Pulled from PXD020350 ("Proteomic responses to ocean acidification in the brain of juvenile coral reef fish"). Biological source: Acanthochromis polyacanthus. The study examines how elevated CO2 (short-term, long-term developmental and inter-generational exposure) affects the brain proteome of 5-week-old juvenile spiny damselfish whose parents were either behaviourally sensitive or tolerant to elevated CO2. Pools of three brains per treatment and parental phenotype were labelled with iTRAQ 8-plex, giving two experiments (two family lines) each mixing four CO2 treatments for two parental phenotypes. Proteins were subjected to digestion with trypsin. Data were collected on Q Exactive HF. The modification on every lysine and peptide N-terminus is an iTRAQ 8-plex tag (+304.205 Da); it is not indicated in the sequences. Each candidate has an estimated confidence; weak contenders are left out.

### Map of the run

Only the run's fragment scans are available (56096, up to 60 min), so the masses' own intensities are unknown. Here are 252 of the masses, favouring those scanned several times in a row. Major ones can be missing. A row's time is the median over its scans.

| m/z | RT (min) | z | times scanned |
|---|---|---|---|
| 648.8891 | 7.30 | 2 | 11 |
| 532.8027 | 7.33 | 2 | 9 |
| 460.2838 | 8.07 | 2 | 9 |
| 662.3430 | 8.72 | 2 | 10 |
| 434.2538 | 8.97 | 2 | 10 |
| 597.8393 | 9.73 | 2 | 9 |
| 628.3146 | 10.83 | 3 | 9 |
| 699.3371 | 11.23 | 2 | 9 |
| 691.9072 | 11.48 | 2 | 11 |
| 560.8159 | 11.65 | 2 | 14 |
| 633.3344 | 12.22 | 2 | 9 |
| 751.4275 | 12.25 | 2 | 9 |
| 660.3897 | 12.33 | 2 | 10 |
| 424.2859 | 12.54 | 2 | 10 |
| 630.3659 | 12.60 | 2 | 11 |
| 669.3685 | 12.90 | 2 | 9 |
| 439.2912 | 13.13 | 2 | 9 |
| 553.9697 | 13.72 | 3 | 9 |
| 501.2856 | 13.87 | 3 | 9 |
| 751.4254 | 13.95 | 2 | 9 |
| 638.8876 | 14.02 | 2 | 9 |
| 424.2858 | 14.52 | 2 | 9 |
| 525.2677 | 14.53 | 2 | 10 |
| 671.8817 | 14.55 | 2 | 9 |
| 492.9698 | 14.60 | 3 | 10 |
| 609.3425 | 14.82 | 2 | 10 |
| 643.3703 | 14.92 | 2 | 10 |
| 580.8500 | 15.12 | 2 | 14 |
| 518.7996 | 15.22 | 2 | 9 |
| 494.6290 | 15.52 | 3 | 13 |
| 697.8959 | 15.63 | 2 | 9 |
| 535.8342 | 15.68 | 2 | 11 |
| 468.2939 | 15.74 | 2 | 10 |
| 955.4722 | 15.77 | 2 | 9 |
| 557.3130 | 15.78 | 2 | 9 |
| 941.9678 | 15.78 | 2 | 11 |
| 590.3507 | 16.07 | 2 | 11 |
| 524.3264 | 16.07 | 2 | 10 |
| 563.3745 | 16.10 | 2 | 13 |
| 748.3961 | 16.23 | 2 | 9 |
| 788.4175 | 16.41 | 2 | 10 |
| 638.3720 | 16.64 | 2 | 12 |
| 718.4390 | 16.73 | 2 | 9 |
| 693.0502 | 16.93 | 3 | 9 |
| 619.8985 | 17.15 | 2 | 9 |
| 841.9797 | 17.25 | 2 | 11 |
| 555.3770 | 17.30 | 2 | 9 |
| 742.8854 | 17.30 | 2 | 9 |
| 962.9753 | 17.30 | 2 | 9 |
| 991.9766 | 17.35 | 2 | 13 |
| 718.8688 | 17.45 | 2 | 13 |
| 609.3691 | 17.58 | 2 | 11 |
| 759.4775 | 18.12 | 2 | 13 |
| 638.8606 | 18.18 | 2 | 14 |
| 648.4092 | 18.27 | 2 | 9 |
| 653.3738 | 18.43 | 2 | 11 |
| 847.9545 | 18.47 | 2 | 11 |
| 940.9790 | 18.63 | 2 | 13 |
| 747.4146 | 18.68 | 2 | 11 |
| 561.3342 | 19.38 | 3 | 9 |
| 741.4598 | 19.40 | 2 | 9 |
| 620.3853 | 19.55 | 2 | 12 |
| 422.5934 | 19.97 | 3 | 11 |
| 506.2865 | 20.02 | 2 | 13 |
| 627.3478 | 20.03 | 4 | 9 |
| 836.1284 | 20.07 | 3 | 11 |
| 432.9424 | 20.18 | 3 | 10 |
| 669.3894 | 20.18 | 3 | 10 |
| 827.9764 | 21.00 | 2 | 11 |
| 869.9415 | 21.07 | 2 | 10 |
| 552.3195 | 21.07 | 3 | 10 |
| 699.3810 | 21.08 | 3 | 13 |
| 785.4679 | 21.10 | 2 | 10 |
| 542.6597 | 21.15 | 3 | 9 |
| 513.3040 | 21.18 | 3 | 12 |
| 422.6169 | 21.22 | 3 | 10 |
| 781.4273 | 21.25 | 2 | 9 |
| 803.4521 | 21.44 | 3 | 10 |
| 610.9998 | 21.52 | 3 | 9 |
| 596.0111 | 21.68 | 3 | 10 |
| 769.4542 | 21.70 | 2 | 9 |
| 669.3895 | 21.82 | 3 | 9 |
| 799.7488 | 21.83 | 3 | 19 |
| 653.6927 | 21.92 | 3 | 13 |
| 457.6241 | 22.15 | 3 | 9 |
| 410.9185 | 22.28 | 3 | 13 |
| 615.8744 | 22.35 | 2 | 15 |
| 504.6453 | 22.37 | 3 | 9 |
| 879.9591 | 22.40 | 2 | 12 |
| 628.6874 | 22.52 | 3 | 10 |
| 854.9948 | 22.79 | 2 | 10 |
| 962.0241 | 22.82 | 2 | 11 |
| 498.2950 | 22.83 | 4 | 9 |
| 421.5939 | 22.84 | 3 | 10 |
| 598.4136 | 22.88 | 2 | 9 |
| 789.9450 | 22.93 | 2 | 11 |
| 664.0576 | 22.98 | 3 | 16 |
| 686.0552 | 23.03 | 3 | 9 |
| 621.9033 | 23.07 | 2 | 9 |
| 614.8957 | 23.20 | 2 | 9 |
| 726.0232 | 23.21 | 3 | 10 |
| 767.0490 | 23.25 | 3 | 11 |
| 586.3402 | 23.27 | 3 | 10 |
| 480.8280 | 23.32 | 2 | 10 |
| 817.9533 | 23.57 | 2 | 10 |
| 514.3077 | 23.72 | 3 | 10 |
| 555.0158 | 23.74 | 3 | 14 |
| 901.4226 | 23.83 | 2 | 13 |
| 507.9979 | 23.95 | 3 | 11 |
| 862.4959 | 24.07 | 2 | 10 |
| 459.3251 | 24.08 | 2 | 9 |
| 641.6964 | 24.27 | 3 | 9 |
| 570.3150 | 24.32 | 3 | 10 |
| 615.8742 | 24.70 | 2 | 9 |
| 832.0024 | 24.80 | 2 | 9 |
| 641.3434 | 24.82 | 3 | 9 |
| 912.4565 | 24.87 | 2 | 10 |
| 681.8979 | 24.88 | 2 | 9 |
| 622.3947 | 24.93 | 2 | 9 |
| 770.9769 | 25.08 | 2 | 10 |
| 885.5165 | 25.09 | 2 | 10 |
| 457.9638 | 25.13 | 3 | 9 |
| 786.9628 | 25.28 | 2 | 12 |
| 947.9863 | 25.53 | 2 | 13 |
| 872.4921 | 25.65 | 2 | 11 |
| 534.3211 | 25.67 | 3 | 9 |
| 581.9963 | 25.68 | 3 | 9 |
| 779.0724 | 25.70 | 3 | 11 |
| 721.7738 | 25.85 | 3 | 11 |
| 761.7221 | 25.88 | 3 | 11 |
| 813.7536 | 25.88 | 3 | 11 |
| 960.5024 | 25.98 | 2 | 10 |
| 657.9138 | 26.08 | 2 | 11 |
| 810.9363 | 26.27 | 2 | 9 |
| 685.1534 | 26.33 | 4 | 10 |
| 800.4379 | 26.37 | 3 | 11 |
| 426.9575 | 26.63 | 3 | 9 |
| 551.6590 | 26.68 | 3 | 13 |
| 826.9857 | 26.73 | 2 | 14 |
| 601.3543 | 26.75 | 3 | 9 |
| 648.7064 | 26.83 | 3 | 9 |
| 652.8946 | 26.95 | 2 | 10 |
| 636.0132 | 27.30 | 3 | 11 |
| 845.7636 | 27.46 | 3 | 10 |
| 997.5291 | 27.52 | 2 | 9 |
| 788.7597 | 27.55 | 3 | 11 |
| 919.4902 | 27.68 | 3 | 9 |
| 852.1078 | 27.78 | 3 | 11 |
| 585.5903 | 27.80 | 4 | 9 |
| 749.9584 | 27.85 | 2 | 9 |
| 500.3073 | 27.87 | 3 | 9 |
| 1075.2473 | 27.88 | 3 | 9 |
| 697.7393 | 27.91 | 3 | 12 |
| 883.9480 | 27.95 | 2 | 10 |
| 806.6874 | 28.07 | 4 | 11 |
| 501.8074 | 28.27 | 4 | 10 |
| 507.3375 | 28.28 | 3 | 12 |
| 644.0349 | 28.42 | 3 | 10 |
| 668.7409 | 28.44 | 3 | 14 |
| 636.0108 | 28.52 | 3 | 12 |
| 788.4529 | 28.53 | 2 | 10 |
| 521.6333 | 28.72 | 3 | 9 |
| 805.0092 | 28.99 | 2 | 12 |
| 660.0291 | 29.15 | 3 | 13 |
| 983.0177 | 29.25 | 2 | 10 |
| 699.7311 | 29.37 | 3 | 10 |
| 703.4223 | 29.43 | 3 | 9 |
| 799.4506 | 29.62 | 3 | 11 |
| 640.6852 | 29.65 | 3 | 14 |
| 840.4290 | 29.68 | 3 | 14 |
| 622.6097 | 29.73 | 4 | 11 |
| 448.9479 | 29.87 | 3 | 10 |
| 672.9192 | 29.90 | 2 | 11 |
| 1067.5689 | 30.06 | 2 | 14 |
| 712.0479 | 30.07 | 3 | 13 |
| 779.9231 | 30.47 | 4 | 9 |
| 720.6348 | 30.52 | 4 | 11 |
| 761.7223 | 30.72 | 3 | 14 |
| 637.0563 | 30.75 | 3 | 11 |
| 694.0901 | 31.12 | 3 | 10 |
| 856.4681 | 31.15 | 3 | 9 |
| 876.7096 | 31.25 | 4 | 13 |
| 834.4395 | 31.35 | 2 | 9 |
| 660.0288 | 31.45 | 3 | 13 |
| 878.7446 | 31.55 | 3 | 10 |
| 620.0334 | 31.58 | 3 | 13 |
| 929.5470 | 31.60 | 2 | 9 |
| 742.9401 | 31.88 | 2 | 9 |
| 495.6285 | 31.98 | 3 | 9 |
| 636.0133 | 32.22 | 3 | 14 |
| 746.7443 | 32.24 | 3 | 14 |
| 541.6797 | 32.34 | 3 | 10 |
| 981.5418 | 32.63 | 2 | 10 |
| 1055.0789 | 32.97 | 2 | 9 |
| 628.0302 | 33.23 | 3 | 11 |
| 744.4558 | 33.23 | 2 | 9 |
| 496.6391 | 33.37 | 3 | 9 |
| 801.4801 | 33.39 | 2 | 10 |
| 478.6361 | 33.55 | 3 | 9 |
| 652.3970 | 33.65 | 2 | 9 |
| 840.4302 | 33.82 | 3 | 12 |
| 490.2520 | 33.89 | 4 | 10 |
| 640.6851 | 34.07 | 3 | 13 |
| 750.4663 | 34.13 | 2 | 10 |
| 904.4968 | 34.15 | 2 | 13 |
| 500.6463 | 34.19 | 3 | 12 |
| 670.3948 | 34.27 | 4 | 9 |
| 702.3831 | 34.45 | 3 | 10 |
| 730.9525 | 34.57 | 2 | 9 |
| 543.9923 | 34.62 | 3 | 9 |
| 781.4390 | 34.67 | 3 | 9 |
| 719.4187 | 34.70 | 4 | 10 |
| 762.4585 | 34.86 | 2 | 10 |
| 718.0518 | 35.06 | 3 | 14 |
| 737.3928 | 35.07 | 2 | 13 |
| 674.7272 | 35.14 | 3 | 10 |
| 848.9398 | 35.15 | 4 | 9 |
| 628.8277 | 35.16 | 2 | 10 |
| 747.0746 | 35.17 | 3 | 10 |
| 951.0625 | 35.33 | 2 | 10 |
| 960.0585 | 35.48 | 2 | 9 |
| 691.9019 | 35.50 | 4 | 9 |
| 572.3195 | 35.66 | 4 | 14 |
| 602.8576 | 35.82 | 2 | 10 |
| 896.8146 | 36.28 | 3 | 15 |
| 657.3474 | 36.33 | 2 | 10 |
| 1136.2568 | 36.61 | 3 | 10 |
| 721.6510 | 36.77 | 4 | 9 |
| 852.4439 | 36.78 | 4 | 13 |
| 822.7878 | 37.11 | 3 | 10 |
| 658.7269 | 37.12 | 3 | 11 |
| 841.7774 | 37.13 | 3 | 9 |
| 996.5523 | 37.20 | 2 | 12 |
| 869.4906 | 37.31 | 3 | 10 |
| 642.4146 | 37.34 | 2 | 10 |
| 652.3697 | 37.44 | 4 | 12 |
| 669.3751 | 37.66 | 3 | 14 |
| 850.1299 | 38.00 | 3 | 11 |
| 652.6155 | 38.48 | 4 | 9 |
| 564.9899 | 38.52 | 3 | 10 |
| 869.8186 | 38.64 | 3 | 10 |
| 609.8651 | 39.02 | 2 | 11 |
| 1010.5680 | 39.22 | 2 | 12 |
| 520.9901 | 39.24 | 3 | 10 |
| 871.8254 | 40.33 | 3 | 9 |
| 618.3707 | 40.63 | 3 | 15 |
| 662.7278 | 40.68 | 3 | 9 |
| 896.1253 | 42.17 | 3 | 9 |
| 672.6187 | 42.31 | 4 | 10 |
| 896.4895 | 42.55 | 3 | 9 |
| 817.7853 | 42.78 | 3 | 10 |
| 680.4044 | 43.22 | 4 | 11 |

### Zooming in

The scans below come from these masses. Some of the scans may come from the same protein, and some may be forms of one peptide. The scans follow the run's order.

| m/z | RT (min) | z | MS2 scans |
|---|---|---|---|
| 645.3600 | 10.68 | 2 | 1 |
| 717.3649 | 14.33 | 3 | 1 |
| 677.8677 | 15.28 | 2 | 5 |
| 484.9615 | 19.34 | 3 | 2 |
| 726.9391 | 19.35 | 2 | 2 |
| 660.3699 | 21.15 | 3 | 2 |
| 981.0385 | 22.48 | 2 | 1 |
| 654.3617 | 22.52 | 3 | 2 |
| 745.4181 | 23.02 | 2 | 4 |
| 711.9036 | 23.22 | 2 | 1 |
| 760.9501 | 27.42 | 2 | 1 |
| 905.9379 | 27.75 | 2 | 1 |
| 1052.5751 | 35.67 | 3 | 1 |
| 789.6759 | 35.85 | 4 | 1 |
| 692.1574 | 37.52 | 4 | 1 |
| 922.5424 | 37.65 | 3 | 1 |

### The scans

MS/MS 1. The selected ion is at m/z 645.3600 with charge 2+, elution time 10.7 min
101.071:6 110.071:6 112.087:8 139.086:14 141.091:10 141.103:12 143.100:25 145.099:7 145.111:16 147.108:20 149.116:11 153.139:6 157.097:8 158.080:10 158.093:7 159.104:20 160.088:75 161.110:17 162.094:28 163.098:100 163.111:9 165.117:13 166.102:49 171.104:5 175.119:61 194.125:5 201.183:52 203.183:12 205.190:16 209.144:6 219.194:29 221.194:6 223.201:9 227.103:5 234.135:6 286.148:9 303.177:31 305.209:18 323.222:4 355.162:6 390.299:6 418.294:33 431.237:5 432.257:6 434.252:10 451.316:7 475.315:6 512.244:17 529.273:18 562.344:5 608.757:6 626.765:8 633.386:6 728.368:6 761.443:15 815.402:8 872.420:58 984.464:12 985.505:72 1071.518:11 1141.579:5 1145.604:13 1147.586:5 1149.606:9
Match: IGSAQPEQR 99%
Ion assignments:
101.071 6 immonium Q
110.071 6 unknown
112.087 8 immonium R-NH3
139.086 14 unknown
141.091 10 unknown
141.103 12 unknown
143.100 25 unknown
145.099 7 unknown
145.111 16 unknown
147.108 20 unknown
149.116 11 unknown
153.139 6 unknown
157.097 8 unknown
158.080 10 unknown
158.093 7 y1-NH3
159.104 20 unknown
160.088 75 unknown
161.110 17 unknown
162.094 28 unknown
163.098 100 unknown
163.111 9 unknown
165.117 13 unknown
166.102 49 unknown
171.104 5 unknown
175.119 61 y1
194.125 5 unknown
201.183 52 unknown
203.183 12 unknown
205.190 16 unknown
209.144 6 unknown
219.194 29 unknown
221.194 6 unknown
223.201 9 unknown
227.103 5 unknown
234.135 6 unknown
286.148 9 y2-NH3
303.177 31 y2
305.209 18 unknown
323.222 4 unknown
355.162 6 int(QPE)
390.299 6 a1
418.294 33 b1
431.237 5 unknown
432.257 6 unknown
434.252 10 unknown
451.316 7 unknown
475.315 6 b2
512.244 17 y4-NH3
529.273 18 y4
562.344 5 b3
608.757 6 unknown
626.765 8 unknown
633.386 6 b4
728.368 6 y6
761.443 15 b5
815.402 8 y7
872.420 58 y8
984.464 12 unknown
985.505 72 unknown
1071.518 11 unknown
1141.579 5 unknown
1145.604 13 unknown
1147.586 5 unknown
1149.606 9 unknown

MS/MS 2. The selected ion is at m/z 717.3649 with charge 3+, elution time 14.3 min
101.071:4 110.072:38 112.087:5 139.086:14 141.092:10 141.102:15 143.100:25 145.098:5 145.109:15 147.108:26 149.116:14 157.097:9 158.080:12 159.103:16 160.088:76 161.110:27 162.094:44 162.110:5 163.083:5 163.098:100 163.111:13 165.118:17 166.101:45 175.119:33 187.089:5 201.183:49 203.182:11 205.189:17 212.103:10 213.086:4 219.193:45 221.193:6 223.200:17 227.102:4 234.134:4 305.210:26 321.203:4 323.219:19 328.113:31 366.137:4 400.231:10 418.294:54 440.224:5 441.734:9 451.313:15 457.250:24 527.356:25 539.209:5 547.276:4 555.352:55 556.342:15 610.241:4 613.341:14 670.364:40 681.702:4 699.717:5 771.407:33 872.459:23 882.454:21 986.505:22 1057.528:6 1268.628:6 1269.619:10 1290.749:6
Match: LHPDDPNANTTGGVGPGAR 99%
Ion assignments:
101.071 4 unknown
110.072 38 immonium H
112.087 5 immonium R-NH3
139.086 14 unknown
141.092 10 unknown
141.102 15 unknown
143.100 25 unknown
145.098 5 unknown
145.109 15 unknown
147.108 26 unknown
149.116 14 unknown
157.097 9 unknown
158.080 12 unknown
159.103 16 unknown
160.088 76 unknown
161.110 27 unknown
162.094 44 unknown
162.110 5 unknown
163.083 5 unknown
163.098 100 unknown
163.111 13 unknown
165.118 17 unknown
166.101 45 unknown
175.119 33 y1
187.089 5 unknown
201.183 49 unknown
203.182 11 unknown
205.189 17 unknown
212.103 10 int(GPG)
213.086 4 unknown
219.193 45 unknown
221.193 6 unknown
223.200 17 unknown
227.102 4 unknown
234.134 4 unknown
305.210 26 cleaved tag
321.203 4 unknown
323.219 19 unknown
328.113 31 int(PDD)
366.137 4 unknown
400.231 10 y4
418.294 54 b1
440.224 5 y5-NH3
441.734 9 b5²⁺
451.313 15 unknown
457.250 24 y5
527.356 25 a2
539.209 5 int(PDDPN)
547.276 4 b7²⁺
555.352 55 b2
556.342 15 unknown
610.241 4 int(PDDPNA)
613.341 14 y7
670.364 40 y8
681.702 4 unknown
699.717 5 unknown
771.407 33 y9
872.459 23 y10
882.454 21 b5
986.505 22 y11
1057.528 6 y12
1268.628 6 y14
1269.619 10 unknown
1290.749 6 unknown

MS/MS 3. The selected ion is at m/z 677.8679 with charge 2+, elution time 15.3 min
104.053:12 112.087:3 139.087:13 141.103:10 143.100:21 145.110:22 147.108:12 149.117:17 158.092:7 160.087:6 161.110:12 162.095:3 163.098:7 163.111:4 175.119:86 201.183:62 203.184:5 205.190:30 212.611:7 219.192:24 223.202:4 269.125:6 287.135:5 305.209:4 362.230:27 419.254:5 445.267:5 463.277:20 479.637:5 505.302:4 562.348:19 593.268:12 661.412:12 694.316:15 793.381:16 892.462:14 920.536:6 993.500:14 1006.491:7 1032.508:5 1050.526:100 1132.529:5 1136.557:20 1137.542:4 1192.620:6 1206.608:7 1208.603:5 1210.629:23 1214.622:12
Match: GTVVTGTMER 99%
Ion assignments:
104.053 12 immonium M
112.087 3 immonium R-NH3
139.087 13 unknown
141.103 10 unknown
143.100 21 unknown
145.110 22 unknown
147.108 12 unknown
149.117 17 unknown
158.092 7 y1-NH3
160.087 6 unknown
161.110 12 unknown
162.095 3 unknown
163.098 7 unknown
163.111 4 unknown
175.119 86 y1
201.183 62 unknown
203.184 5 unknown
205.190 30 unknown
212.611 7 unknown
219.192 24 unknown
223.202 4 unknown
269.125 6 unknown
287.135 5 y2-NH3
305.209 4 unknown
362.230 27 b1
419.254 5 unknown
445.267 5 b2-H2O
463.277 20 b2
479.637 5 unknown
505.302 4 unknown
562.348 19 b3
593.268 12 y5
661.412 12 b4
694.316 15 y6
793.381 16 y7
892.462 14 y8
920.536 6 b7
993.500 14 y9
1006.491 7 unknown
1032.508 5 unknown
1050.526 100 unknown
1132.529 5 unknown
1136.557 20 unknown
1137.542 4 unknown
1192.620 6 unknown
1206.608 7 unknown
1208.603 5 unknown
1210.629 23 unknown
1214.622 12 unknown

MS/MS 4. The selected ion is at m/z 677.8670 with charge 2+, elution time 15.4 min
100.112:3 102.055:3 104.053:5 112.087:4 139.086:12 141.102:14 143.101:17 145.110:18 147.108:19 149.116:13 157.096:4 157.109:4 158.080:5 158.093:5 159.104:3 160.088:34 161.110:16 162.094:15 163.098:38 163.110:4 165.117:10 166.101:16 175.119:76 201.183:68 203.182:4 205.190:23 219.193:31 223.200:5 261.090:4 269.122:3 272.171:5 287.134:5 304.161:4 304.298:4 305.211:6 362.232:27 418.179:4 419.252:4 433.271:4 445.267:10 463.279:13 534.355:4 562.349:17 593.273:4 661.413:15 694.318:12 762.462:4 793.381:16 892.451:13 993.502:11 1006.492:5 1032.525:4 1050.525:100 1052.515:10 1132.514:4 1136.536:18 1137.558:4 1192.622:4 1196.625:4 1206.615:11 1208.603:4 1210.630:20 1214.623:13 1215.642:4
Same precursor as scan 3 and at about the same time. Recurring here: scan 3's b3, b4, y1, y5, y6, y7, y8 and y9.
Match: GTVVTGTMER 99%
Ion assignments:
100.112 3 unknown
102.055 3 immonium E
104.053 5 immonium M
112.087 4 immonium R-NH3
139.086 12 unknown
141.102 14 unknown
143.101 17 unknown
145.110 18 unknown
147.108 19 unknown
149.116 13 unknown
157.096 4 unknown
157.109 4 y1-H2O
158.080 5 unknown
158.093 5 y1-NH3
159.104 3 unknown
160.088 34 unknown
161.110 16 unknown
162.094 15 unknown
163.098 38 unknown
163.110 4 unknown
165.117 10 unknown
166.101 16 unknown
175.119 76 y1
201.183 68 unknown
203.182 4 unknown
205.190 23 unknown
219.193 31 unknown
223.200 5 unknown
261.090 4 unknown
269.122 3 unknown
272.171 5 unknown
287.134 5 y2-NH3
304.161 4 y2
304.298 4 unknown
305.211 6 cleaved tag
362.232 27 b1
418.179 4 y3-NH3
419.252 4 unknown
433.271 4 unknown
445.267 10 b2-H2O
463.279 13 b2
534.355 4 a3
562.349 17 b3
593.273 4 y5
661.413 15 b4
694.318 12 y6
762.462 4 b5
793.381 16 y7
892.451 13 y8
993.502 11 y9
1006.492 5 unknown
1032.525 4 unknown
1050.525 100 unknown
1052.515 10 unknown
1132.514 4 unknown
1136.536 18 unknown
1137.558 4 unknown
1192.622 4 unknown
1196.625 4 unknown
1206.615 11 unknown
1208.603 4 unknown
1210.630 20 unknown
1214.623 13 unknown
1215.642 4 unknown

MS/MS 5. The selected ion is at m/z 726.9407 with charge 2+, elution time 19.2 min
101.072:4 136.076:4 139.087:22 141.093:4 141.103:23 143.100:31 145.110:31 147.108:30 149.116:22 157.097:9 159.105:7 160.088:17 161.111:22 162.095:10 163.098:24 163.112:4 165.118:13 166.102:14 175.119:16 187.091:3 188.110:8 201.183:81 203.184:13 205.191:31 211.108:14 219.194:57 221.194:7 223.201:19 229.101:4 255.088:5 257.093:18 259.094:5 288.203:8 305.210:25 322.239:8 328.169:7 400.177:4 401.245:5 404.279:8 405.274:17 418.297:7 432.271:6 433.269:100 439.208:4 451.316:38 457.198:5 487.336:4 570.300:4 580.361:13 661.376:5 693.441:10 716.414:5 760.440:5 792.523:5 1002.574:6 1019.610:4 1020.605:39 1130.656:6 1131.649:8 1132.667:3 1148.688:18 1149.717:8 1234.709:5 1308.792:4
Match: QPMVLEK 99%
Ion assignments:
101.072 4 immonium Q
136.076 4 unknown
139.087 22 unknown
141.093 4 unknown
141.103 23 unknown
143.100 31 unknown
145.110 31 unknown
147.108 30 unknown
149.116 22 unknown
157.097 9 unknown
159.105 7 unknown
160.088 17 unknown
161.111 22 unknown
162.095 10 unknown
163.098 24 unknown
163.112 4 unknown
165.118 13 unknown
166.102 14 unknown
175.119 16 unknown
187.091 3 unknown
188.110 8 unknown
201.183 81 unknown
203.184 13 unknown
205.191 31 unknown
211.108 14 unknown
219.194 57 unknown
221.194 7 unknown
223.201 19 unknown
229.101 4 unknown
255.088 5 unknown
257.093 18 unknown
259.094 5 unknown
288.203 8 unknown
305.210 25 cleaved tag
322.239 8 unknown
328.169 7 int(PMV)
400.177 4 unknown
401.245 5 unknown
404.279 8 unknown
405.274 17 a1
418.297 7 unknown
432.271 6 unknown
433.269 100 b1
439.208 4 unknown
451.316 38 y1
457.198 5 unknown
487.336 4 unknown
570.300 4 int(PMVLE)
580.361 13 y2
661.376 5 b3
693.441 10 y3
716.414 5 unknown
760.440 5 b4
792.523 5 y4
1002.574 6 b6
1019.610 4 unknown
1020.605 39 y6
1130.656 6 unknown
1131.649 8 unknown
1132.667 3 unknown
1148.688 18 unknown
1149.717 8 unknown
1234.709 5 unknown
1308.792 4 unknown

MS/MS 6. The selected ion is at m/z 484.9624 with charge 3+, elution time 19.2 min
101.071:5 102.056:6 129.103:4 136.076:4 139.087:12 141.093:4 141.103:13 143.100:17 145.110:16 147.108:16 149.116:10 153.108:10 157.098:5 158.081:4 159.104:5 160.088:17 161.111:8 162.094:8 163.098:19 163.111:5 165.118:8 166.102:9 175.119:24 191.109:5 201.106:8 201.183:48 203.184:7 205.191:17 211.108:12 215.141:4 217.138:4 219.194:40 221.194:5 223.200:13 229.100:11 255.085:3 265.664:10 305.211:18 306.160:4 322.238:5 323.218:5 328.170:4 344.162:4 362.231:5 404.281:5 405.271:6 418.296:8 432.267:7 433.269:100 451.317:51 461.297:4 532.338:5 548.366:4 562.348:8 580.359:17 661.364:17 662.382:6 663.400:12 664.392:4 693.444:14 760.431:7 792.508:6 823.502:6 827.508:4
The same neutral mass as scan 5, in a different charge state and at about the same time. The peaks in common include that scan's b1, b3, b4, y1, y2, y3 and y4.
Match: QPMVLEK 99%
Ion assignments:
101.071 5 immonium Q
102.056 6 immonium E
129.103 4 unknown
136.076 4 unknown
139.087 12 unknown
141.093 4 unknown
141.103 13 unknown
143.100 17 unknown
145.110 16 unknown
147.108 16 unknown
149.116 10 unknown
153.108 10 unknown
157.098 5 unknown
158.081 4 unknown
159.104 5 unknown
160.088 17 unknown
161.111 8 unknown
162.094 8 unknown
163.098 19 unknown
163.111 5 unknown
165.118 8 unknown
166.102 9 unknown
175.119 24 unknown
191.109 5 unknown
201.106 8 unknown
201.183 48 unknown
203.184 7 unknown
205.191 17 unknown
211.108 12 unknown
215.141 4 unknown
217.138 4 unknown
219.194 40 unknown
221.194 5 unknown
223.200 13 unknown
229.100 11 unknown
255.085 3 unknown
265.664 10 unknown
305.211 18 cleaved tag
306.160 4 unknown
322.238 5 unknown
323.218 5 unknown
328.170 4 int(PMV)
344.162 4 unknown
362.231 5 unknown
404.281 5 unknown
405.271 6 a1
418.296 8 unknown
432.267 7 unknown
433.269 100 b1
451.317 51 y1
461.297 4 unknown
532.338 5 unknown
548.366 4 unknown
562.348 8 y2-H2O
580.359 17 y2
661.364 17 b3
662.382 6 unknown
663.400 12 unknown
664.392 4 unknown
693.444 14 y3
760.431 7 b4
792.508 6 y4
823.502 6 unknown
827.508 4 unknown

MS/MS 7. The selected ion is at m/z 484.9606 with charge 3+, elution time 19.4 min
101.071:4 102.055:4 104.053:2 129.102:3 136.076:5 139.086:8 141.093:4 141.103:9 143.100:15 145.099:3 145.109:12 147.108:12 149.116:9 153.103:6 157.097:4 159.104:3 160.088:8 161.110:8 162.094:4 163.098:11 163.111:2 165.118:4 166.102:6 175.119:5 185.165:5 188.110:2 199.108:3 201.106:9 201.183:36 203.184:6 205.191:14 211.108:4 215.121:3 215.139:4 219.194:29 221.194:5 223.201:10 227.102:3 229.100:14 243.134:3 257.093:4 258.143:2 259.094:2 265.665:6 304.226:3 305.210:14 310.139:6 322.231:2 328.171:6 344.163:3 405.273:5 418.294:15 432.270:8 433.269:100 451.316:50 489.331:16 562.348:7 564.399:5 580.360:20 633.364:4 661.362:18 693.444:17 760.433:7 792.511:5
The same precursor as scan 6 and at about the same time. Shared peaks include scan 6's b1, b3, b4, y1, y2, y3 and y4.
Match: QPMVLEK 99%
Ion assignments:
101.071 4 immonium Q
102.055 4 immonium E
104.053 2 immonium M
129.102 3 unknown
136.076 5 unknown
139.086 8 unknown
141.093 4 unknown
141.103 9 unknown
143.100 15 unknown
145.099 3 unknown
145.109 12 unknown
147.108 12 unknown
149.116 9 unknown
153.103 6 unknown
157.097 4 unknown
159.104 3 unknown
160.088 8 unknown
161.110 8 unknown
162.094 4 unknown
163.098 11 unknown
163.111 2 unknown
165.118 4 unknown
166.102 6 unknown
175.119 5 unknown
185.165 5 unknown
188.110 2 unknown
199.108 3 unknown
201.106 9 unknown
201.183 36 unknown
203.184 6 unknown
205.191 14 unknown
211.108 4 unknown
215.121 3 unknown
215.139 4 unknown
219.194 29 unknown
221.194 5 unknown
223.201 10 unknown
227.102 3 unknown
229.100 14 unknown
243.134 3 unknown
257.093 4 unknown
258.143 2 unknown
259.094 2 unknown
265.665 6 unknown
304.226 3 unknown
305.210 14 cleaved tag
310.139 6 unknown
322.231 2 unknown
328.171 6 unknown
344.163 3 unknown
405.273 5 a1
418.294 15 unknown
432.270 8 unknown
433.269 100 b1
451.316 50 y1
489.331 16 unknown
562.348 7 y2-H2O
564.399 5 unknown
580.360 20 y2
633.364 4 a3
661.362 18 b3
693.444 17 y3
760.433 7 b4
792.511 5 y4

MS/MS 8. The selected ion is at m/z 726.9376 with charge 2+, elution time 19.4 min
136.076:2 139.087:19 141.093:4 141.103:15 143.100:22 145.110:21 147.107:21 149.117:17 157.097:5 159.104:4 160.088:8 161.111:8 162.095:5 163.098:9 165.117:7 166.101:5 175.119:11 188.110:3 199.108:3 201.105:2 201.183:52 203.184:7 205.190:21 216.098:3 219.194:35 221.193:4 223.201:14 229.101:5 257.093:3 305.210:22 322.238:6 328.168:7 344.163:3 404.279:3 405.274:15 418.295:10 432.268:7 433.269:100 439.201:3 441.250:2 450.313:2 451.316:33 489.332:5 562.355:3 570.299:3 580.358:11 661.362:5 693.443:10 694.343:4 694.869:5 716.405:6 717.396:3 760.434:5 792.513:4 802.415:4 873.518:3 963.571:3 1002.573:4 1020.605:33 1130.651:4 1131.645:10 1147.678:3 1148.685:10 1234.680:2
The same neutral mass as scan 7, at another charge and at about the same time. Shared peaks include that scan's b1, b3, b4, y1, y2, y3 and y4.
Match: QPMVLEK 99%
Ion assignments:
136.076 2 unknown
139.087 19 unknown
141.093 4 unknown
141.103 15 unknown
143.100 22 unknown
145.110 21 unknown
147.107 21 unknown
149.117 17 unknown
157.097 5 unknown
159.104 4 unknown
160.088 8 unknown
161.111 8 unknown
162.095 5 unknown
163.098 9 unknown
165.117 7 unknown
166.101 5 unknown
175.119 11 unknown
188.110 3 unknown
199.108 3 unknown
201.105 2 unknown
201.183 52 unknown
203.184 7 unknown
205.190 21 unknown
216.098 3 unknown
219.194 35 unknown
221.193 4 unknown
223.201 14 unknown
229.101 5 unknown
257.093 3 unknown
305.210 22 cleaved tag
322.238 6 unknown
328.168 7 int(PMV)
344.163 3 unknown
404.279 3 unknown
405.274 15 a1
418.295 10 unknown
432.268 7 unknown
433.269 100 b1
439.201 3 unknown
441.250 2 int(PMVL)
450.313 2 unknown
451.316 33 y1
489.332 5 unknown
562.355 3 y2-H2O
570.299 3 unknown
580.358 11 y2
661.362 5 b3
693.443 10 y3
694.343 4 unknown
694.869 5 unknown
716.405 6 unknown
717.396 3 unknown
760.434 5 b4
792.513 4 y4
802.415 4 unknown
873.518 3 b5
963.571 3 unknown
1002.573 4 b6
1020.605 33 y6
1130.651 4 unknown
1131.645 10 unknown
1147.678 3 unknown
1148.685 10 unknown
1234.680 2 unknown

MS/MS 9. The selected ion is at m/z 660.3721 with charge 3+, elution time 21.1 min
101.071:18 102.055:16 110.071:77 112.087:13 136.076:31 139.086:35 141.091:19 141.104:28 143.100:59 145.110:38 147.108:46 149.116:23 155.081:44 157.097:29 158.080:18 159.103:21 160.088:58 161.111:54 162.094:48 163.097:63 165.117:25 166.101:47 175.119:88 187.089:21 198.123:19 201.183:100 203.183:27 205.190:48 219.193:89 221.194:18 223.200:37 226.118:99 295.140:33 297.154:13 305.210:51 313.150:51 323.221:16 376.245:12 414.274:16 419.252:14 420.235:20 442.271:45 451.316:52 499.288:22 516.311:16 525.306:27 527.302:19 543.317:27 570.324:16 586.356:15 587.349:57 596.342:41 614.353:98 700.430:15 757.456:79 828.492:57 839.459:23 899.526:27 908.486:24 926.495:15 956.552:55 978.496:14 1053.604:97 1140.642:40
Match: HTAPQSPGAAGIAEVLR 99%
Ion assignments:
101.071 18 immonium Q
102.055 16 immonium E
110.071 77 immonium H
112.087 13 immonium R-NH3
136.076 31 unknown
139.086 35 unknown
141.091 19 unknown
141.104 28 unknown
143.100 59 unknown
145.110 38 unknown
147.108 46 unknown
149.116 23 unknown
155.081 44 int(PG)
157.097 29 unknown
158.080 18 unknown
159.103 21 unknown
160.088 58 unknown
161.111 54 unknown
162.094 48 unknown
163.097 63 unknown
165.117 25 unknown
166.101 47 unknown
175.119 88 y1
187.089 21 unknown
198.123 19 int(PQ-CO)
201.183 100 unknown
203.183 27 unknown
205.190 48 unknown
219.193 89 unknown
221.194 18 unknown
223.200 37 unknown
226.118 99 int(PQ)
295.140 33 int(PQS-H2O)
297.154 13 int(APQ)
305.210 51 cleaved tag
313.150 51 int(PQS)
323.221 16 unknown
376.245 12 unknown
414.274 16 a1
419.252 14 unknown
420.235 20 b5²⁺
442.271 45 b1
451.316 52 unknown
499.288 22 y4-NH3
516.311 16 y4
525.306 27 b2-H2O
527.302 19 y11²⁺
543.317 27 b2
570.324 16 y5-NH3
586.356 15 a3
587.349 57 y5
596.342 41 b3-H2O
614.353 98 b3
700.430 15 y6
757.456 79 y7
828.492 57 y8
839.459 23 b5
899.526 27 y9
908.486 24 b6-H2O
926.495 15 b6
956.552 55 y10
978.496 14 unknown
1053.604 97 y11
1140.642 40 y12

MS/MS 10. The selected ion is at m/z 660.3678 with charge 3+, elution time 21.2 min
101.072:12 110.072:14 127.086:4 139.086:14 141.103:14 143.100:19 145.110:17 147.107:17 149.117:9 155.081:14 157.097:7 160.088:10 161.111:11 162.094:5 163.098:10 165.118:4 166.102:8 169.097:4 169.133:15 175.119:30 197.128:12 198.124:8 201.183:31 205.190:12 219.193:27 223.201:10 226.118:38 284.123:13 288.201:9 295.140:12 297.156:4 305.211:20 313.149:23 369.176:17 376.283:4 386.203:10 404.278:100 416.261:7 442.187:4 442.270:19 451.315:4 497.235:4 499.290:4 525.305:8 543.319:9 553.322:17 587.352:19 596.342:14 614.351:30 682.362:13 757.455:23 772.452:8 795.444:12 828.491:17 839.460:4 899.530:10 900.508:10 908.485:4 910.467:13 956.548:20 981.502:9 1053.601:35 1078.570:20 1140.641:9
The same precursor as scan 9 and at about the same time. The peaks in common include scan 9's y1, y5, y7, y8, y9, y10, y11 and y12.
Match: HTAPQSPGAAGIAEVLR 99%
Ion assignments:
101.072 12 immonium Q
110.072 14 immonium H
127.086 4 unknown
139.086 14 unknown
141.103 14 unknown
143.100 19 unknown
145.110 17 unknown
147.107 17 unknown
149.117 9 unknown
155.081 14 unknown
157.097 7 unknown
160.088 10 unknown
161.111 11 unknown
162.094 5 unknown
163.098 10 unknown
165.118 4 unknown
166.102 8 unknown
169.097 4 unknown
169.133 15 unknown
175.119 30 y1
197.128 12 unknown
198.124 8 unknown
201.183 31 unknown
205.190 12 unknown
219.193 27 unknown
223.201 10 unknown
226.118 38 int(PGA)
284.123 13 unknown
288.201 9 y2
295.140 12 int(PQS-H2O)
297.156 4 int(APQ)
305.211 20 cleaved tag
313.149 23 int(PQS)
369.176 17 unknown
376.283 4 unknown
386.203 10 unknown
404.278 100 unknown
416.261 7 unknown
442.187 4 unknown
442.270 19 b1
451.315 4 unknown
497.235 4 unknown
499.290 4 y4-NH3
525.305 8 b2-H2O
543.319 9 b2
553.322 17 unknown
587.352 19 y5
596.342 14 b3-H2O
614.351 30 b3
682.362 13 unknown
757.455 23 y7
772.452 8 unknown
795.444 12 unknown
828.491 17 y8
839.460 4 b5
899.530 10 y9
900.508 10 unknown
908.485 4 b6-H2O
910.467 13 unknown
956.548 20 y10
981.502 9 unknown
1053.601 35 y11
1078.570 20 unknown
1140.641 9 y12

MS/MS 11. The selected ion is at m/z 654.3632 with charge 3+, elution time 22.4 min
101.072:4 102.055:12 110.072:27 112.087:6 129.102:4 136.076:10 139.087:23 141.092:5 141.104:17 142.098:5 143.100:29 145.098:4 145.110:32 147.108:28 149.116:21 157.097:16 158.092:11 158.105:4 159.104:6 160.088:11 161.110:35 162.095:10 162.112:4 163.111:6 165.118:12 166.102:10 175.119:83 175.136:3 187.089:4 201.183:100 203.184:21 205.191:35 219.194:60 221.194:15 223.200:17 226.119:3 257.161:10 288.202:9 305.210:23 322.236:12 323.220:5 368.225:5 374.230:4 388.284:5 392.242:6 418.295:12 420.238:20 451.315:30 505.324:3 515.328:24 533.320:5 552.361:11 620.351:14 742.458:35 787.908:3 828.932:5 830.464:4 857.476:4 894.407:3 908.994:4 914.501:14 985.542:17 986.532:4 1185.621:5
Match: SLDRAEAGDNLGALVR 99%
Ion assignments:
101.072 4 unknown
102.055 12 immonium E
110.072 27 unknown
112.087 6 immonium R-NH3
129.102 4 unknown
136.076 10 unknown
139.087 23 unknown
141.092 5 unknown
141.104 17 unknown
142.098 5 unknown
143.100 29 unknown
145.098 4 unknown
145.110 32 unknown
147.108 28 unknown
149.116 21 unknown
157.097 16 unknown
158.092 11 y1-NH3
158.105 4 unknown
159.104 6 unknown
160.088 11 unknown
161.110 35 unknown
162.095 10 unknown
162.112 4 unknown
163.111 6 unknown
165.118 12 unknown
166.102 10 unknown
175.119 83 y1
175.136 3 unknown
187.089 4 unknown
201.183 100 unknown
203.184 21 unknown
205.191 35 unknown
219.194 60 unknown
221.194 15 unknown
223.200 17 unknown
226.119 3 unknown
257.161 10 y2-NH3
288.202 9 unknown
305.210 23 cleaved tag
322.236 12 unknown
323.220 5 unknown
368.225 5 unknown
374.230 4 unknown
388.284 5 unknown
392.242 6 b1
418.295 12 unknown
420.238 20 y8-H2O²⁺
451.315 30 unknown
505.324 3 b2
515.328 24 y5
533.320 5 unknown
552.361 11 unknown
620.351 14 b3
742.458 35 y7
787.908 3 b13²⁺
828.932 5 unknown
830.464 4 b5-NH3
857.476 4 y8
894.407 3 unknown
908.994 4 unknown
914.501 14 y9
985.542 17 y10
986.532 4 unknown
1185.621 5 y12

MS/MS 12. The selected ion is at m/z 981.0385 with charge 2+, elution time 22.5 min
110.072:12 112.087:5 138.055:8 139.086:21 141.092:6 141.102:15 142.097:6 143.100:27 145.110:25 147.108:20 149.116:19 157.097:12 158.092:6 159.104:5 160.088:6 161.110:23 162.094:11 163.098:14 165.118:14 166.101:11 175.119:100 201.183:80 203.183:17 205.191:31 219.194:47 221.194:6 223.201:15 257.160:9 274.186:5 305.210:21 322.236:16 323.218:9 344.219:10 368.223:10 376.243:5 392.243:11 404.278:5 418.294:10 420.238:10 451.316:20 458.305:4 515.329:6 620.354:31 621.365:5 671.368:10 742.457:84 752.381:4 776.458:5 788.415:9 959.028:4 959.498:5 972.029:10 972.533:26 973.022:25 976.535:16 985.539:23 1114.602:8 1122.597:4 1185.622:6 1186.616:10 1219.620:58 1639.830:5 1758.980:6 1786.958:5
Same neutral mass as scan 11, at another charge and at about the same time. The peaks in common include that scan's b1, b3, y1, y5, y7, y10 and y12.
Match: SLDRAEAGDNLGALVR 99%
Ion assignments:
110.072 12 unknown
112.087 5 immonium R-NH3
138.055 8 unknown
139.086 21 unknown
141.092 6 unknown
141.102 15 unknown
142.097 6 unknown
143.100 27 unknown
145.110 25 unknown
147.108 20 unknown
149.116 19 unknown
157.097 12 unknown
158.092 6 y1-NH3
159.104 5 unknown
160.088 6 unknown
161.110 23 unknown
162.094 11 unknown
163.098 14 unknown
165.118 14 unknown
166.101 11 unknown
175.119 100 y1
201.183 80 unknown
203.183 17 unknown
205.191 31 unknown
219.194 47 unknown
221.194 6 unknown
223.201 15 unknown
257.160 9 y2-NH3
274.186 5 y2
305.210 21 cleaved tag
322.236 16 unknown
323.218 9 unknown
344.219 10 unknown
368.223 10 unknown
376.243 5 unknown
392.243 11 b1
404.278 5 unknown
418.294 10 unknown
420.238 10 y8-H2O²⁺
451.316 20 unknown
458.305 4 y4
515.329 6 y5
620.354 31 b3
621.365 5 unknown
671.368 10 y13²⁺
742.457 84 y7
752.381 4 b12²⁺
776.458 5 b4
788.415 9 unknown
959.028 4 unknown
959.498 5 b6-NH3
972.029 10 prec-H2O²⁺
972.533 26 prec-NH3²⁺
973.022 25 unknown
976.535 16 b6
985.539 23 y10
1114.602 8 unknown
1122.597 4 unknown
1185.622 6 y12
1186.616 10 unknown
1219.620 58 b9
1639.830 5 unknown
1758.980 6 unknown
1786.958 5 b15

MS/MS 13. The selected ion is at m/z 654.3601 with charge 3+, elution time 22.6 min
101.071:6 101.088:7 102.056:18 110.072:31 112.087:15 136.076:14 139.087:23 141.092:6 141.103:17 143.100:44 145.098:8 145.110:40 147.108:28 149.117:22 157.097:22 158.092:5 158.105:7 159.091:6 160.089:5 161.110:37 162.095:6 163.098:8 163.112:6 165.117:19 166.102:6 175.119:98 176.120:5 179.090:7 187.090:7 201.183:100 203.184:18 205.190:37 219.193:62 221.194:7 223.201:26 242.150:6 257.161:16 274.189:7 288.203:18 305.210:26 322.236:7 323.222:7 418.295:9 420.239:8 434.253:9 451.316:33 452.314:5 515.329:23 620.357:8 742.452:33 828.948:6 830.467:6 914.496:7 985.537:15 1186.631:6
The same neutral mass as scan 12, in a different charge state and at about the same time. The peaks in common include that scan's b3, y1, y2, y5, y7 and y10.
Match: SLDRAEAGDNLGALVR 90%
Ion assignments:
101.071 6 unknown
101.088 7 unknown
102.056 18 immonium E
110.072 31 unknown
112.087 15 immonium R-NH3
136.076 14 unknown
139.087 23 unknown
141.092 6 unknown
141.103 17 unknown
143.100 44 unknown
145.098 8 unknown
145.110 40 unknown
147.108 28 unknown
149.117 22 unknown
157.097 22 unknown
158.092 5 y1-NH3
158.105 7 unknown
159.091 6 unknown
160.089 5 unknown
161.110 37 unknown
162.095 6 unknown
163.098 8 unknown
163.112 6 unknown
165.117 19 unknown
166.102 6 unknown
175.119 98 y1
176.120 5 y1 isotope
179.090 7 unknown
187.090 7 unknown
201.183 100 unknown
203.184 18 unknown
205.190 37 unknown
219.193 62 unknown
221.194 7 unknown
223.201 26 unknown
242.150 6 int(LGA)
257.161 16 y2-NH3
274.189 7 y2
288.203 18 unknown
305.210 26 cleaved tag
322.236 7 unknown
323.222 7 unknown
418.295 9 unknown
420.239 8 y8-H2O²⁺
434.253 9 unknown
451.316 33 unknown
452.314 5 unknown
515.329 23 y5
620.357 8 b3
742.452 33 y7
828.948 6 unknown
830.467 6 b5-NH3
914.496 7 y9
985.537 15 y10
1186.631 6 unknown

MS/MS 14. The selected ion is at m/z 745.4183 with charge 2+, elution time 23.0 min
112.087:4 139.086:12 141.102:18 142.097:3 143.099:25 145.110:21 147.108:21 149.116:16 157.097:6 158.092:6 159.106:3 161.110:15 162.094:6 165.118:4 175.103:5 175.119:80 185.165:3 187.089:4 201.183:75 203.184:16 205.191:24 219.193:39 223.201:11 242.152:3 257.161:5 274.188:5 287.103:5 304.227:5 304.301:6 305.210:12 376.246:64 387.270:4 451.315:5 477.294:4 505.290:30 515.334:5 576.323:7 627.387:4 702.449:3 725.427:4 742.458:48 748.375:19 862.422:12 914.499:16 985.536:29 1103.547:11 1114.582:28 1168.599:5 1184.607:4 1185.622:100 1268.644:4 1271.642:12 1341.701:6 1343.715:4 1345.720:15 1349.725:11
Relative to scan 13, this peptide measures about 471.24 Da lighter. The peaks in common include scan 13's y1, y2, y5, y7, y9 and y10.
Match: AEAGDNLGALVR 99%
Ion assignments:
112.087 4 immonium R-NH3
139.086 12 unknown
141.102 18 unknown
142.097 3 unknown
143.099 25 unknown
145.110 21 unknown
147.108 21 unknown
149.116 16 unknown
157.097 6 unknown
158.092 6 y1-NH3
159.106 3 unknown
161.110 15 unknown
162.094 6 unknown
165.118 4 unknown
175.103 5 unknown
175.119 80 y1
185.165 3 unknown
187.089 4 unknown
201.183 75 unknown
203.184 16 unknown
205.191 24 unknown
219.193 39 unknown
223.201 11 unknown
242.152 3 unknown
257.161 5 y2-NH3
274.188 5 y2
287.103 5 unknown
304.227 5 unknown
304.301 6 unknown
305.210 12 cleaved tag
376.246 64 b1
387.270 4 y3
451.315 5 unknown
477.294 4 a2
505.290 30 b2
515.334 5 y5
576.323 7 b3
627.387 4 unknown
702.449 3 unknown
725.427 4 y7-NH3
742.458 48 y7
748.375 19 b5
862.422 12 b6
914.499 16 y9
985.536 29 y10
1103.547 11 b9
1114.582 28 y11
1168.599 5 unknown
1184.607 4 unknown
1185.622 100 unknown
1268.644 4 unknown
1271.642 12 unknown
1341.701 6 unknown
1343.715 4 unknown
1345.720 15 unknown
1349.725 11 unknown

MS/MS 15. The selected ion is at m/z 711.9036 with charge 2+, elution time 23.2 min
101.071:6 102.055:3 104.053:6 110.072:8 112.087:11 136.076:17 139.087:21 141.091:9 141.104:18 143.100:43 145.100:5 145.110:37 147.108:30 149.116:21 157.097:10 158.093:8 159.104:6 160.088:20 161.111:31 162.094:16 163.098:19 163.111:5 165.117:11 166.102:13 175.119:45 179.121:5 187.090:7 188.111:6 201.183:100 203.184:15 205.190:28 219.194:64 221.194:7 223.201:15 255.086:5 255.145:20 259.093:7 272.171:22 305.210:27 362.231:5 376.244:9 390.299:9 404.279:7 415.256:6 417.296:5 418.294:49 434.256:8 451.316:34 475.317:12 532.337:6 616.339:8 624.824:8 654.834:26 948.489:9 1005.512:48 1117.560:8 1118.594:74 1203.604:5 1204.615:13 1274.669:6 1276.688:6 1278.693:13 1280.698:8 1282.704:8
Match: LGGFQGSSLPR 99%
Ion assignments:
101.071 6 immonium Q
102.055 3 unknown
104.053 6 unknown
110.072 8 unknown
112.087 11 immonium R-NH3
136.076 17 unknown
139.087 21 unknown
141.091 9 unknown
141.104 18 unknown
143.100 43 unknown
145.100 5 unknown
145.110 37 unknown
147.108 30 unknown
149.116 21 unknown
157.097 10 unknown
158.093 8 y1-NH3
159.104 6 unknown
160.088 20 unknown
161.111 31 unknown
162.094 16 unknown
163.098 19 unknown
163.111 5 unknown
165.117 11 unknown
166.102 13 unknown
175.119 45 y1
179.121 5 unknown
187.090 7 unknown
188.111 6 unknown
201.183 100 unknown
203.184 15 unknown
205.190 28 unknown
219.194 64 unknown
221.194 7 unknown
223.201 15 unknown
255.086 5 unknown
255.145 20 y2-NH3
259.093 7 unknown
272.171 22 y2
305.210 27 cleaved tag
362.231 5 unknown
376.244 9 unknown
390.299 9 a1
404.279 7 unknown
415.256 6 unknown
417.296 5 unknown
418.294 49 b1
434.256 8 unknown
451.316 34 unknown
475.317 12 b2
532.337 6 b3
616.339 8 y6
624.824 8 unknown
654.834 26 unknown
948.489 9 y9
1005.512 48 y10
1117.560 8 unknown
1118.594 74 unknown
1203.604 5 unknown
1204.615 13 unknown
1274.669 6 unknown
1276.688 6 unknown
1278.693 13 unknown
1280.698 8 unknown
1282.704 8 unknown

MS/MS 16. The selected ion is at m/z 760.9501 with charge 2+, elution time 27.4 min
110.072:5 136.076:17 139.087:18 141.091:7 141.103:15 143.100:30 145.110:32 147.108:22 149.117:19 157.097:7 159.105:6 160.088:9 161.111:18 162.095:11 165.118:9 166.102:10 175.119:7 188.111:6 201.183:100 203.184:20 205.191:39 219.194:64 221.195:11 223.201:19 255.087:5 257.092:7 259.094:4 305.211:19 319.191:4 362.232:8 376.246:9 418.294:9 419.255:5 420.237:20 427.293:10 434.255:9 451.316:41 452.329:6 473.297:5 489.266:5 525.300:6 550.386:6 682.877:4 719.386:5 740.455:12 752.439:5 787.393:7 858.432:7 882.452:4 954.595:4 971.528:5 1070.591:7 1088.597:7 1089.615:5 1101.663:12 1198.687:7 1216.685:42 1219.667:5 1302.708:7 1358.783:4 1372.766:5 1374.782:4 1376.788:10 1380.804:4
Match: GYFDALVK 90%
Ion assignments:
110.072 5 unknown
136.076 17 immonium Y
139.087 18 unknown
141.091 7 unknown
141.103 15 unknown
143.100 30 unknown
145.110 32 unknown
147.108 22 unknown
149.117 19 unknown
157.097 7 unknown
159.105 6 unknown
160.088 9 unknown
161.111 18 unknown
162.095 11 unknown
165.118 9 unknown
166.102 10 unknown
175.119 7 unknown
188.111 6 unknown
201.183 100 unknown
203.184 20 unknown
205.191 39 unknown
219.194 64 unknown
221.195 11 unknown
223.201 19 unknown
255.087 5 unknown
257.092 7 unknown
259.094 4 unknown
305.211 19 cleaved tag
319.191 4 unknown
362.232 8 b1
376.246 9 unknown
418.294 9 unknown
419.255 5 unknown
420.237 20 unknown
427.293 10 unknown
434.255 9 unknown
451.316 41 y1
452.329 6 unknown
473.297 5 unknown
489.266 5 unknown
525.300 6 b2
550.386 6 y2
682.877 4 unknown
719.386 5 unknown
740.455 12 unknown
752.439 5 prec-NH3²⁺
787.393 7 b4
858.432 7 b5
882.452 4 unknown
954.595 4 unknown
971.528 5 b6
1070.591 7 b7
1088.597 7 unknown
1089.615 5 unknown
1101.663 12 unknown
1198.687 7 unknown
1216.685 42 unknown
1219.667 5 unknown
1302.708 7 unknown
1358.783 4 unknown
1372.766 5 unknown
1374.782 4 unknown
1376.788 10 unknown
1380.804 4 unknown

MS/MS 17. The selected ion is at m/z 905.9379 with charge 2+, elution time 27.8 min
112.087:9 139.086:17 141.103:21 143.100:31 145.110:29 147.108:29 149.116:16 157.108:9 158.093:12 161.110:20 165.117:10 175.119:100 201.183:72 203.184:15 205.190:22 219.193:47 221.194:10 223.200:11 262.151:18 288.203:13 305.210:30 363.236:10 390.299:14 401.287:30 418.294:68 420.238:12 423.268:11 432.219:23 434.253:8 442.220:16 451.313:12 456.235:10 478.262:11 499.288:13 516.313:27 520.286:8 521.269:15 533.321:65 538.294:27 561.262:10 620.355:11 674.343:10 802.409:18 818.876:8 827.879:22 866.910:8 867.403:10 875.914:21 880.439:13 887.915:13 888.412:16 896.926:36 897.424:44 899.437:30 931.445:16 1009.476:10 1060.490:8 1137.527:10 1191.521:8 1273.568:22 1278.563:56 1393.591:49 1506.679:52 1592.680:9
Match: no peptide assigned

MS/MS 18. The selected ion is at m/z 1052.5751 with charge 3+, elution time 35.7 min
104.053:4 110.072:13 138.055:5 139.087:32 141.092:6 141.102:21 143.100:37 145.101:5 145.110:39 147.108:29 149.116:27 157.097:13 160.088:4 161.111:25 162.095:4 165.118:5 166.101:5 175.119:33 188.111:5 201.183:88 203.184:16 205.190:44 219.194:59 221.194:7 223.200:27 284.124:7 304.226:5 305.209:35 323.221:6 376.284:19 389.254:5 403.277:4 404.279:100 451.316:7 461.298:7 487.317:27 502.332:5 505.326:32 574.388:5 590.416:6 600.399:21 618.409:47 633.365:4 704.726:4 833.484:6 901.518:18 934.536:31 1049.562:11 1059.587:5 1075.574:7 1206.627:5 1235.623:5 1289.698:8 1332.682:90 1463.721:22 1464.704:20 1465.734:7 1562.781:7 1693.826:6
Match: VTLPADKEMVMPGEDTSLMLTLR 90%
Ion assignments:
104.053 4 immonium M
110.072 13 unknown
138.055 5 unknown
139.087 32 unknown
141.092 6 unknown
141.102 21 unknown
143.100 37 unknown
145.101 5 unknown
145.110 39 unknown
147.108 29 unknown
149.116 27 unknown
157.097 13 unknown
160.088 4 unknown
161.111 25 unknown
162.095 4 unknown
165.118 5 unknown
166.101 5 unknown
175.119 33 y1
188.111 5 unknown
201.183 88 unknown
203.184 16 unknown
205.190 44 unknown
219.194 59 unknown
221.194 7 unknown
223.200 27 unknown
284.124 7 int(PAD)
304.226 5 unknown
305.209 35 cleaved tag
323.221 6 unknown
376.284 19 a1
389.254 5 y3
403.277 4 unknown
404.279 100 b1
451.316 7 unknown
461.298 7 unknown
487.317 27 b2-H2O
502.332 5 y4
505.326 32 b2
574.388 5 unknown
590.416 6 a3
600.399 21 b3-H2O
618.409 47 b3
633.365 4 y5
704.726 4 unknown
833.484 6 y7
901.518 18 b6
934.536 31 y8
1049.562 11 y9
1059.587 5 unknown
1075.574 7 unknown
1206.627 5 unknown
1235.623 5 y11
1289.698 8 unknown
1332.682 90 y12
1463.721 22 y13
1464.704 20 unknown
1465.734 7 unknown
1562.781 7 y14
1693.826 6 y15

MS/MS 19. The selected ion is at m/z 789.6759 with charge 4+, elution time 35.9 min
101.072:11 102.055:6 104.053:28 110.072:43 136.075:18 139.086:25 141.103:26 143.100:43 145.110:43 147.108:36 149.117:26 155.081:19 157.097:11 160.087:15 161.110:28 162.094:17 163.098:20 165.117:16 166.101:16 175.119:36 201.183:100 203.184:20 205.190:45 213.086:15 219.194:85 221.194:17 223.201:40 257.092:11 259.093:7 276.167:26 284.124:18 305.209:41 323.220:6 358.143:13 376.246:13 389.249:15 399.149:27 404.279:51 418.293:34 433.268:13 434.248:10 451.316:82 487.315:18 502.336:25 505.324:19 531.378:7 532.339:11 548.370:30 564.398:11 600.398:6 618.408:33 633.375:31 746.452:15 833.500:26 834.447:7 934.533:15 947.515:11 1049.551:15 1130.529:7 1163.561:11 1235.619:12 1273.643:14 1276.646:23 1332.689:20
Same neutral mass as scan 18, at another charge and at about the same time. The peaks in common include that scan's y3, y4, y5, y7, y8, y9, y11 and y12.
Match: VTLPADKEMVMPGEDTSLMLTLR 99%
Ion assignments:
101.072 11 unknown
102.055 6 immonium E
104.053 28 immonium M
110.072 43 unknown
136.075 18 unknown
139.086 25 unknown
141.103 26 unknown
143.100 43 unknown
145.110 43 unknown
147.108 36 unknown
149.117 26 unknown
155.081 19 unknown
157.097 11 unknown
160.087 15 unknown
161.110 28 unknown
162.094 17 unknown
163.098 20 unknown
165.117 16 unknown
166.101 16 unknown
175.119 36 y1
201.183 100 unknown
203.184 20 unknown
205.190 45 unknown
213.086 15 unknown
219.194 85 unknown
221.194 17 unknown
223.201 40 unknown
257.092 11 unknown
259.093 7 unknown
276.167 26 unknown
284.124 18 int(PAD)
305.209 41 cleaved tag
323.220 6 unknown
358.143 13 unknown
376.246 13 unknown
389.249 15 y3
399.149 27 int(PGED)
404.279 51 b1
418.293 34 unknown
433.268 13 unknown
434.248 10 unknown
451.316 82 unknown
487.315 18 b2-H2O
502.336 25 y4
505.324 19 b2
531.378 7 unknown
532.339 11 unknown
548.370 30 unknown
564.398 11 unknown
600.398 6 b3-H2O
618.408 33 b3
633.375 31 y5
746.452 15 y6
833.500 26 y7
834.447 7 unknown
934.533 15 y8
947.515 11 unknown
1049.551 15 y9
1130.529 7 unknown
1163.561 11 unknown
1235.619 12 y11
1273.643 14 unknown
1276.646 23 unknown
1332.689 20 y12

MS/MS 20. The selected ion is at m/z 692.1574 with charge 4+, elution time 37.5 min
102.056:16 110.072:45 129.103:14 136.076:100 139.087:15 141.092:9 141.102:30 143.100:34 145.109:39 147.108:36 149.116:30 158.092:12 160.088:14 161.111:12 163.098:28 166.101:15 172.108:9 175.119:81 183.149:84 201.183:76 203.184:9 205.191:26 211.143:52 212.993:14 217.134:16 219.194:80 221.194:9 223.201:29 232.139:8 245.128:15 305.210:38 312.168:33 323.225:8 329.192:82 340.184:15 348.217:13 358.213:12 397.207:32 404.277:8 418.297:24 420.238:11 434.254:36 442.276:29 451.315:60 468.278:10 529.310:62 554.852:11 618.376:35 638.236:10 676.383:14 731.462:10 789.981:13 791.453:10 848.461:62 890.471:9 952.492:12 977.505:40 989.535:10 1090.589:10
Match: ELEKPFLLPIEGVYSIPGR 99%
Ion assignments:
102.056 16 immonium E
110.072 45 unknown
129.103 14 unknown
136.076 100 immonium Y
139.087 15 unknown
141.092 9 unknown
141.102 30 unknown
143.100 34 unknown
145.109 39 unknown
147.108 36 unknown
149.116 30 unknown
158.092 12 y1-NH3
160.088 14 unknown
161.111 12 unknown
163.098 28 unknown
166.101 15 unknown
172.108 9 unknown
175.119 81 y1
183.149 84 unknown
201.183 76 unknown
203.184 9 unknown
205.191 26 unknown
211.143 52 unknown
212.993 14 unknown
217.134 16 unknown
219.194 80 unknown
221.194 9 unknown
223.201 29 unknown
232.139 8 y2
245.128 15 unknown
305.210 38 cleaved tag
312.168 33 y3-NH3
323.225 8 unknown
329.192 82 y3
340.184 15 int(PIE)
348.217 13 unknown
358.213 12 int(PFL)
397.207 32 int(PIEG)
404.277 8 unknown
418.297 24 unknown
420.238 11 unknown
434.254 36 b1
442.276 29 y4
451.315 60 unknown
468.278 10 unknown
529.310 62 y5
554.852 11 b4²⁺
618.376 35 unknown
638.236 10 unknown
676.383 14 b3
731.462 10 unknown
789.981 13 b8²⁺
791.453 10 unknown
848.461 62 y8
890.471 9 unknown
952.492 12 unknown
977.505 40 y9
989.535 10 unknown
1090.589 10 y10

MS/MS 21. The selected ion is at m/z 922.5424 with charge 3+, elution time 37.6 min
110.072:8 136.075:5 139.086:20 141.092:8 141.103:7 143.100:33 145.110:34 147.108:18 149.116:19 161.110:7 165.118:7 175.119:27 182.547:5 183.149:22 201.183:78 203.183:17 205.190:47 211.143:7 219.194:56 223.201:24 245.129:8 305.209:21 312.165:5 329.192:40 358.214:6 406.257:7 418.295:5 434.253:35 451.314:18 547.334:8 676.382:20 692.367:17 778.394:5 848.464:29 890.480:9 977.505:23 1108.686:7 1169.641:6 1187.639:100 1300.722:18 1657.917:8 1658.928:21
The same neutral mass as scan 20, in a different charge state and at about the same time. Recurring here: that scan's b1, b3, y1, y3, y8 and y9.
Match: ELEKPFLLPIEGVYSIPGR 99%
Ion assignments:
110.072 8 unknown
136.075 5 immonium Y
139.086 20 unknown
141.092 8 unknown
141.103 7 unknown
143.100 33 unknown
145.110 34 unknown
147.108 18 unknown
149.116 19 unknown
161.110 7 unknown
165.118 7 unknown
175.119 27 y1
182.547 5 unknown
183.149 22 int(LP-CO)
201.183 78 unknown
203.183 17 unknown
205.190 47 unknown
211.143 7 int(LP)
219.194 56 unknown
223.201 24 unknown
245.129 8 int(PF)
305.209 21 unknown
312.165 5 y3-NH3
329.192 40 y3
358.214 6 int(PFL)
406.257 7 a1
418.295 5 unknown
434.253 35 b1
451.314 18 unknown
547.334 8 b2
676.382 20 b3
692.367 17 y6
778.394 5 unknown
848.464 29 y8
890.480 9 unknown
977.505 23 y9
1108.686 7 b4
1169.641 6 y11-H2O
1187.639 100 y11
1300.722 18 y12
1657.917 8 y15
1658.928 21 unknown

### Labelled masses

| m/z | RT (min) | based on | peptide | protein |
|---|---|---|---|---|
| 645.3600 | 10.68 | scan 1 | IGSAQPEQR | BAR/IMD domain-containing adapter protein 2 (A0A3Q1HNC0) |
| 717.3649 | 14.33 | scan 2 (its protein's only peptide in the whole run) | LHPDDPNANTTGGVGPGAR | Cyclin-dependent kinase-like 5 (A0A3Q1EGQ6) (rests on one peptide) |
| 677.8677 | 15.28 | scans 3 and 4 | GTVVTGTMER | Elongation factor Tu (A0A3Q1FWW2) |
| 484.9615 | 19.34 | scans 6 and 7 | QPMVLEK | Elongation factor Tu (A0A3Q1FWW2) |
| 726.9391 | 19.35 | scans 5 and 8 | QPMVLEK | Elongation factor Tu (A0A3Q1FWW2) |
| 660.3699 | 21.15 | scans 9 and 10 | HTAPQSPGAAGIAEVLR | BAR/IMD domain-containing adapter protein 2 (A0A3Q1HNC0) |
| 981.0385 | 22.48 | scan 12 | SLDRAEAGDNLGALVR | Elongation factor Tu (A0A3Q1FWW2) |
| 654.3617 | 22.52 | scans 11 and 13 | SLDRAEAGDNLGALVR | Elongation factor Tu (A0A3Q1FWW2) |
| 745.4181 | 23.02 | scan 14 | AEAGDNLGALVR | Elongation factor Tu (A0A3Q1FWW2) |
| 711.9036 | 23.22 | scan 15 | LGGFQGSSLPR | BAR/IMD domain-containing adapter protein 2 (A0A3Q1HNC0) |
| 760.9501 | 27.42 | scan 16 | GYFDALVK | BAR/IMD domain-containing adapter protein 2 (A0A3Q1HNC0) |
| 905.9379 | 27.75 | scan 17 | unknown | - |
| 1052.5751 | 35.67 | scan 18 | VTLPADKEMVMPGEDTSLMLTLR | Elongation factor Tu (A0A3Q1FWW2) |
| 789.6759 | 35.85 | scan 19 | VTLPADKEMVMPGEDTSLMLTLR | Elongation factor Tu (A0A3Q1FWW2) |
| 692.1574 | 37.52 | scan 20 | ELEKPFLLPIEGVYSIPGR | Elongation factor Tu (A0A3Q1FWW2) |
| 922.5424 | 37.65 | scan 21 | ELEKPFLLPIEGVYSIPGR | Elongation factor Tu (A0A3Q1FWW2) |

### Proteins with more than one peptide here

- Scans 1, 9, 10, 15 and 16: 4 peptides of BAR/IMD domain-containing adapter protein 2 (A0A3Q1HNC0). These scans cover residues 49-56, 244-260, 264-272 and 464-474 of its 657 residues.
- Scans 3, 4, 5, 6, 7, 8, 11, 12, 13, 14, 18, 19, 20 and 21: 6 peptides of Elongation factor Tu (A0A3Q1FWW2). These scans cover residues 248-276, 307-322 and 384-413 of its 446 residues.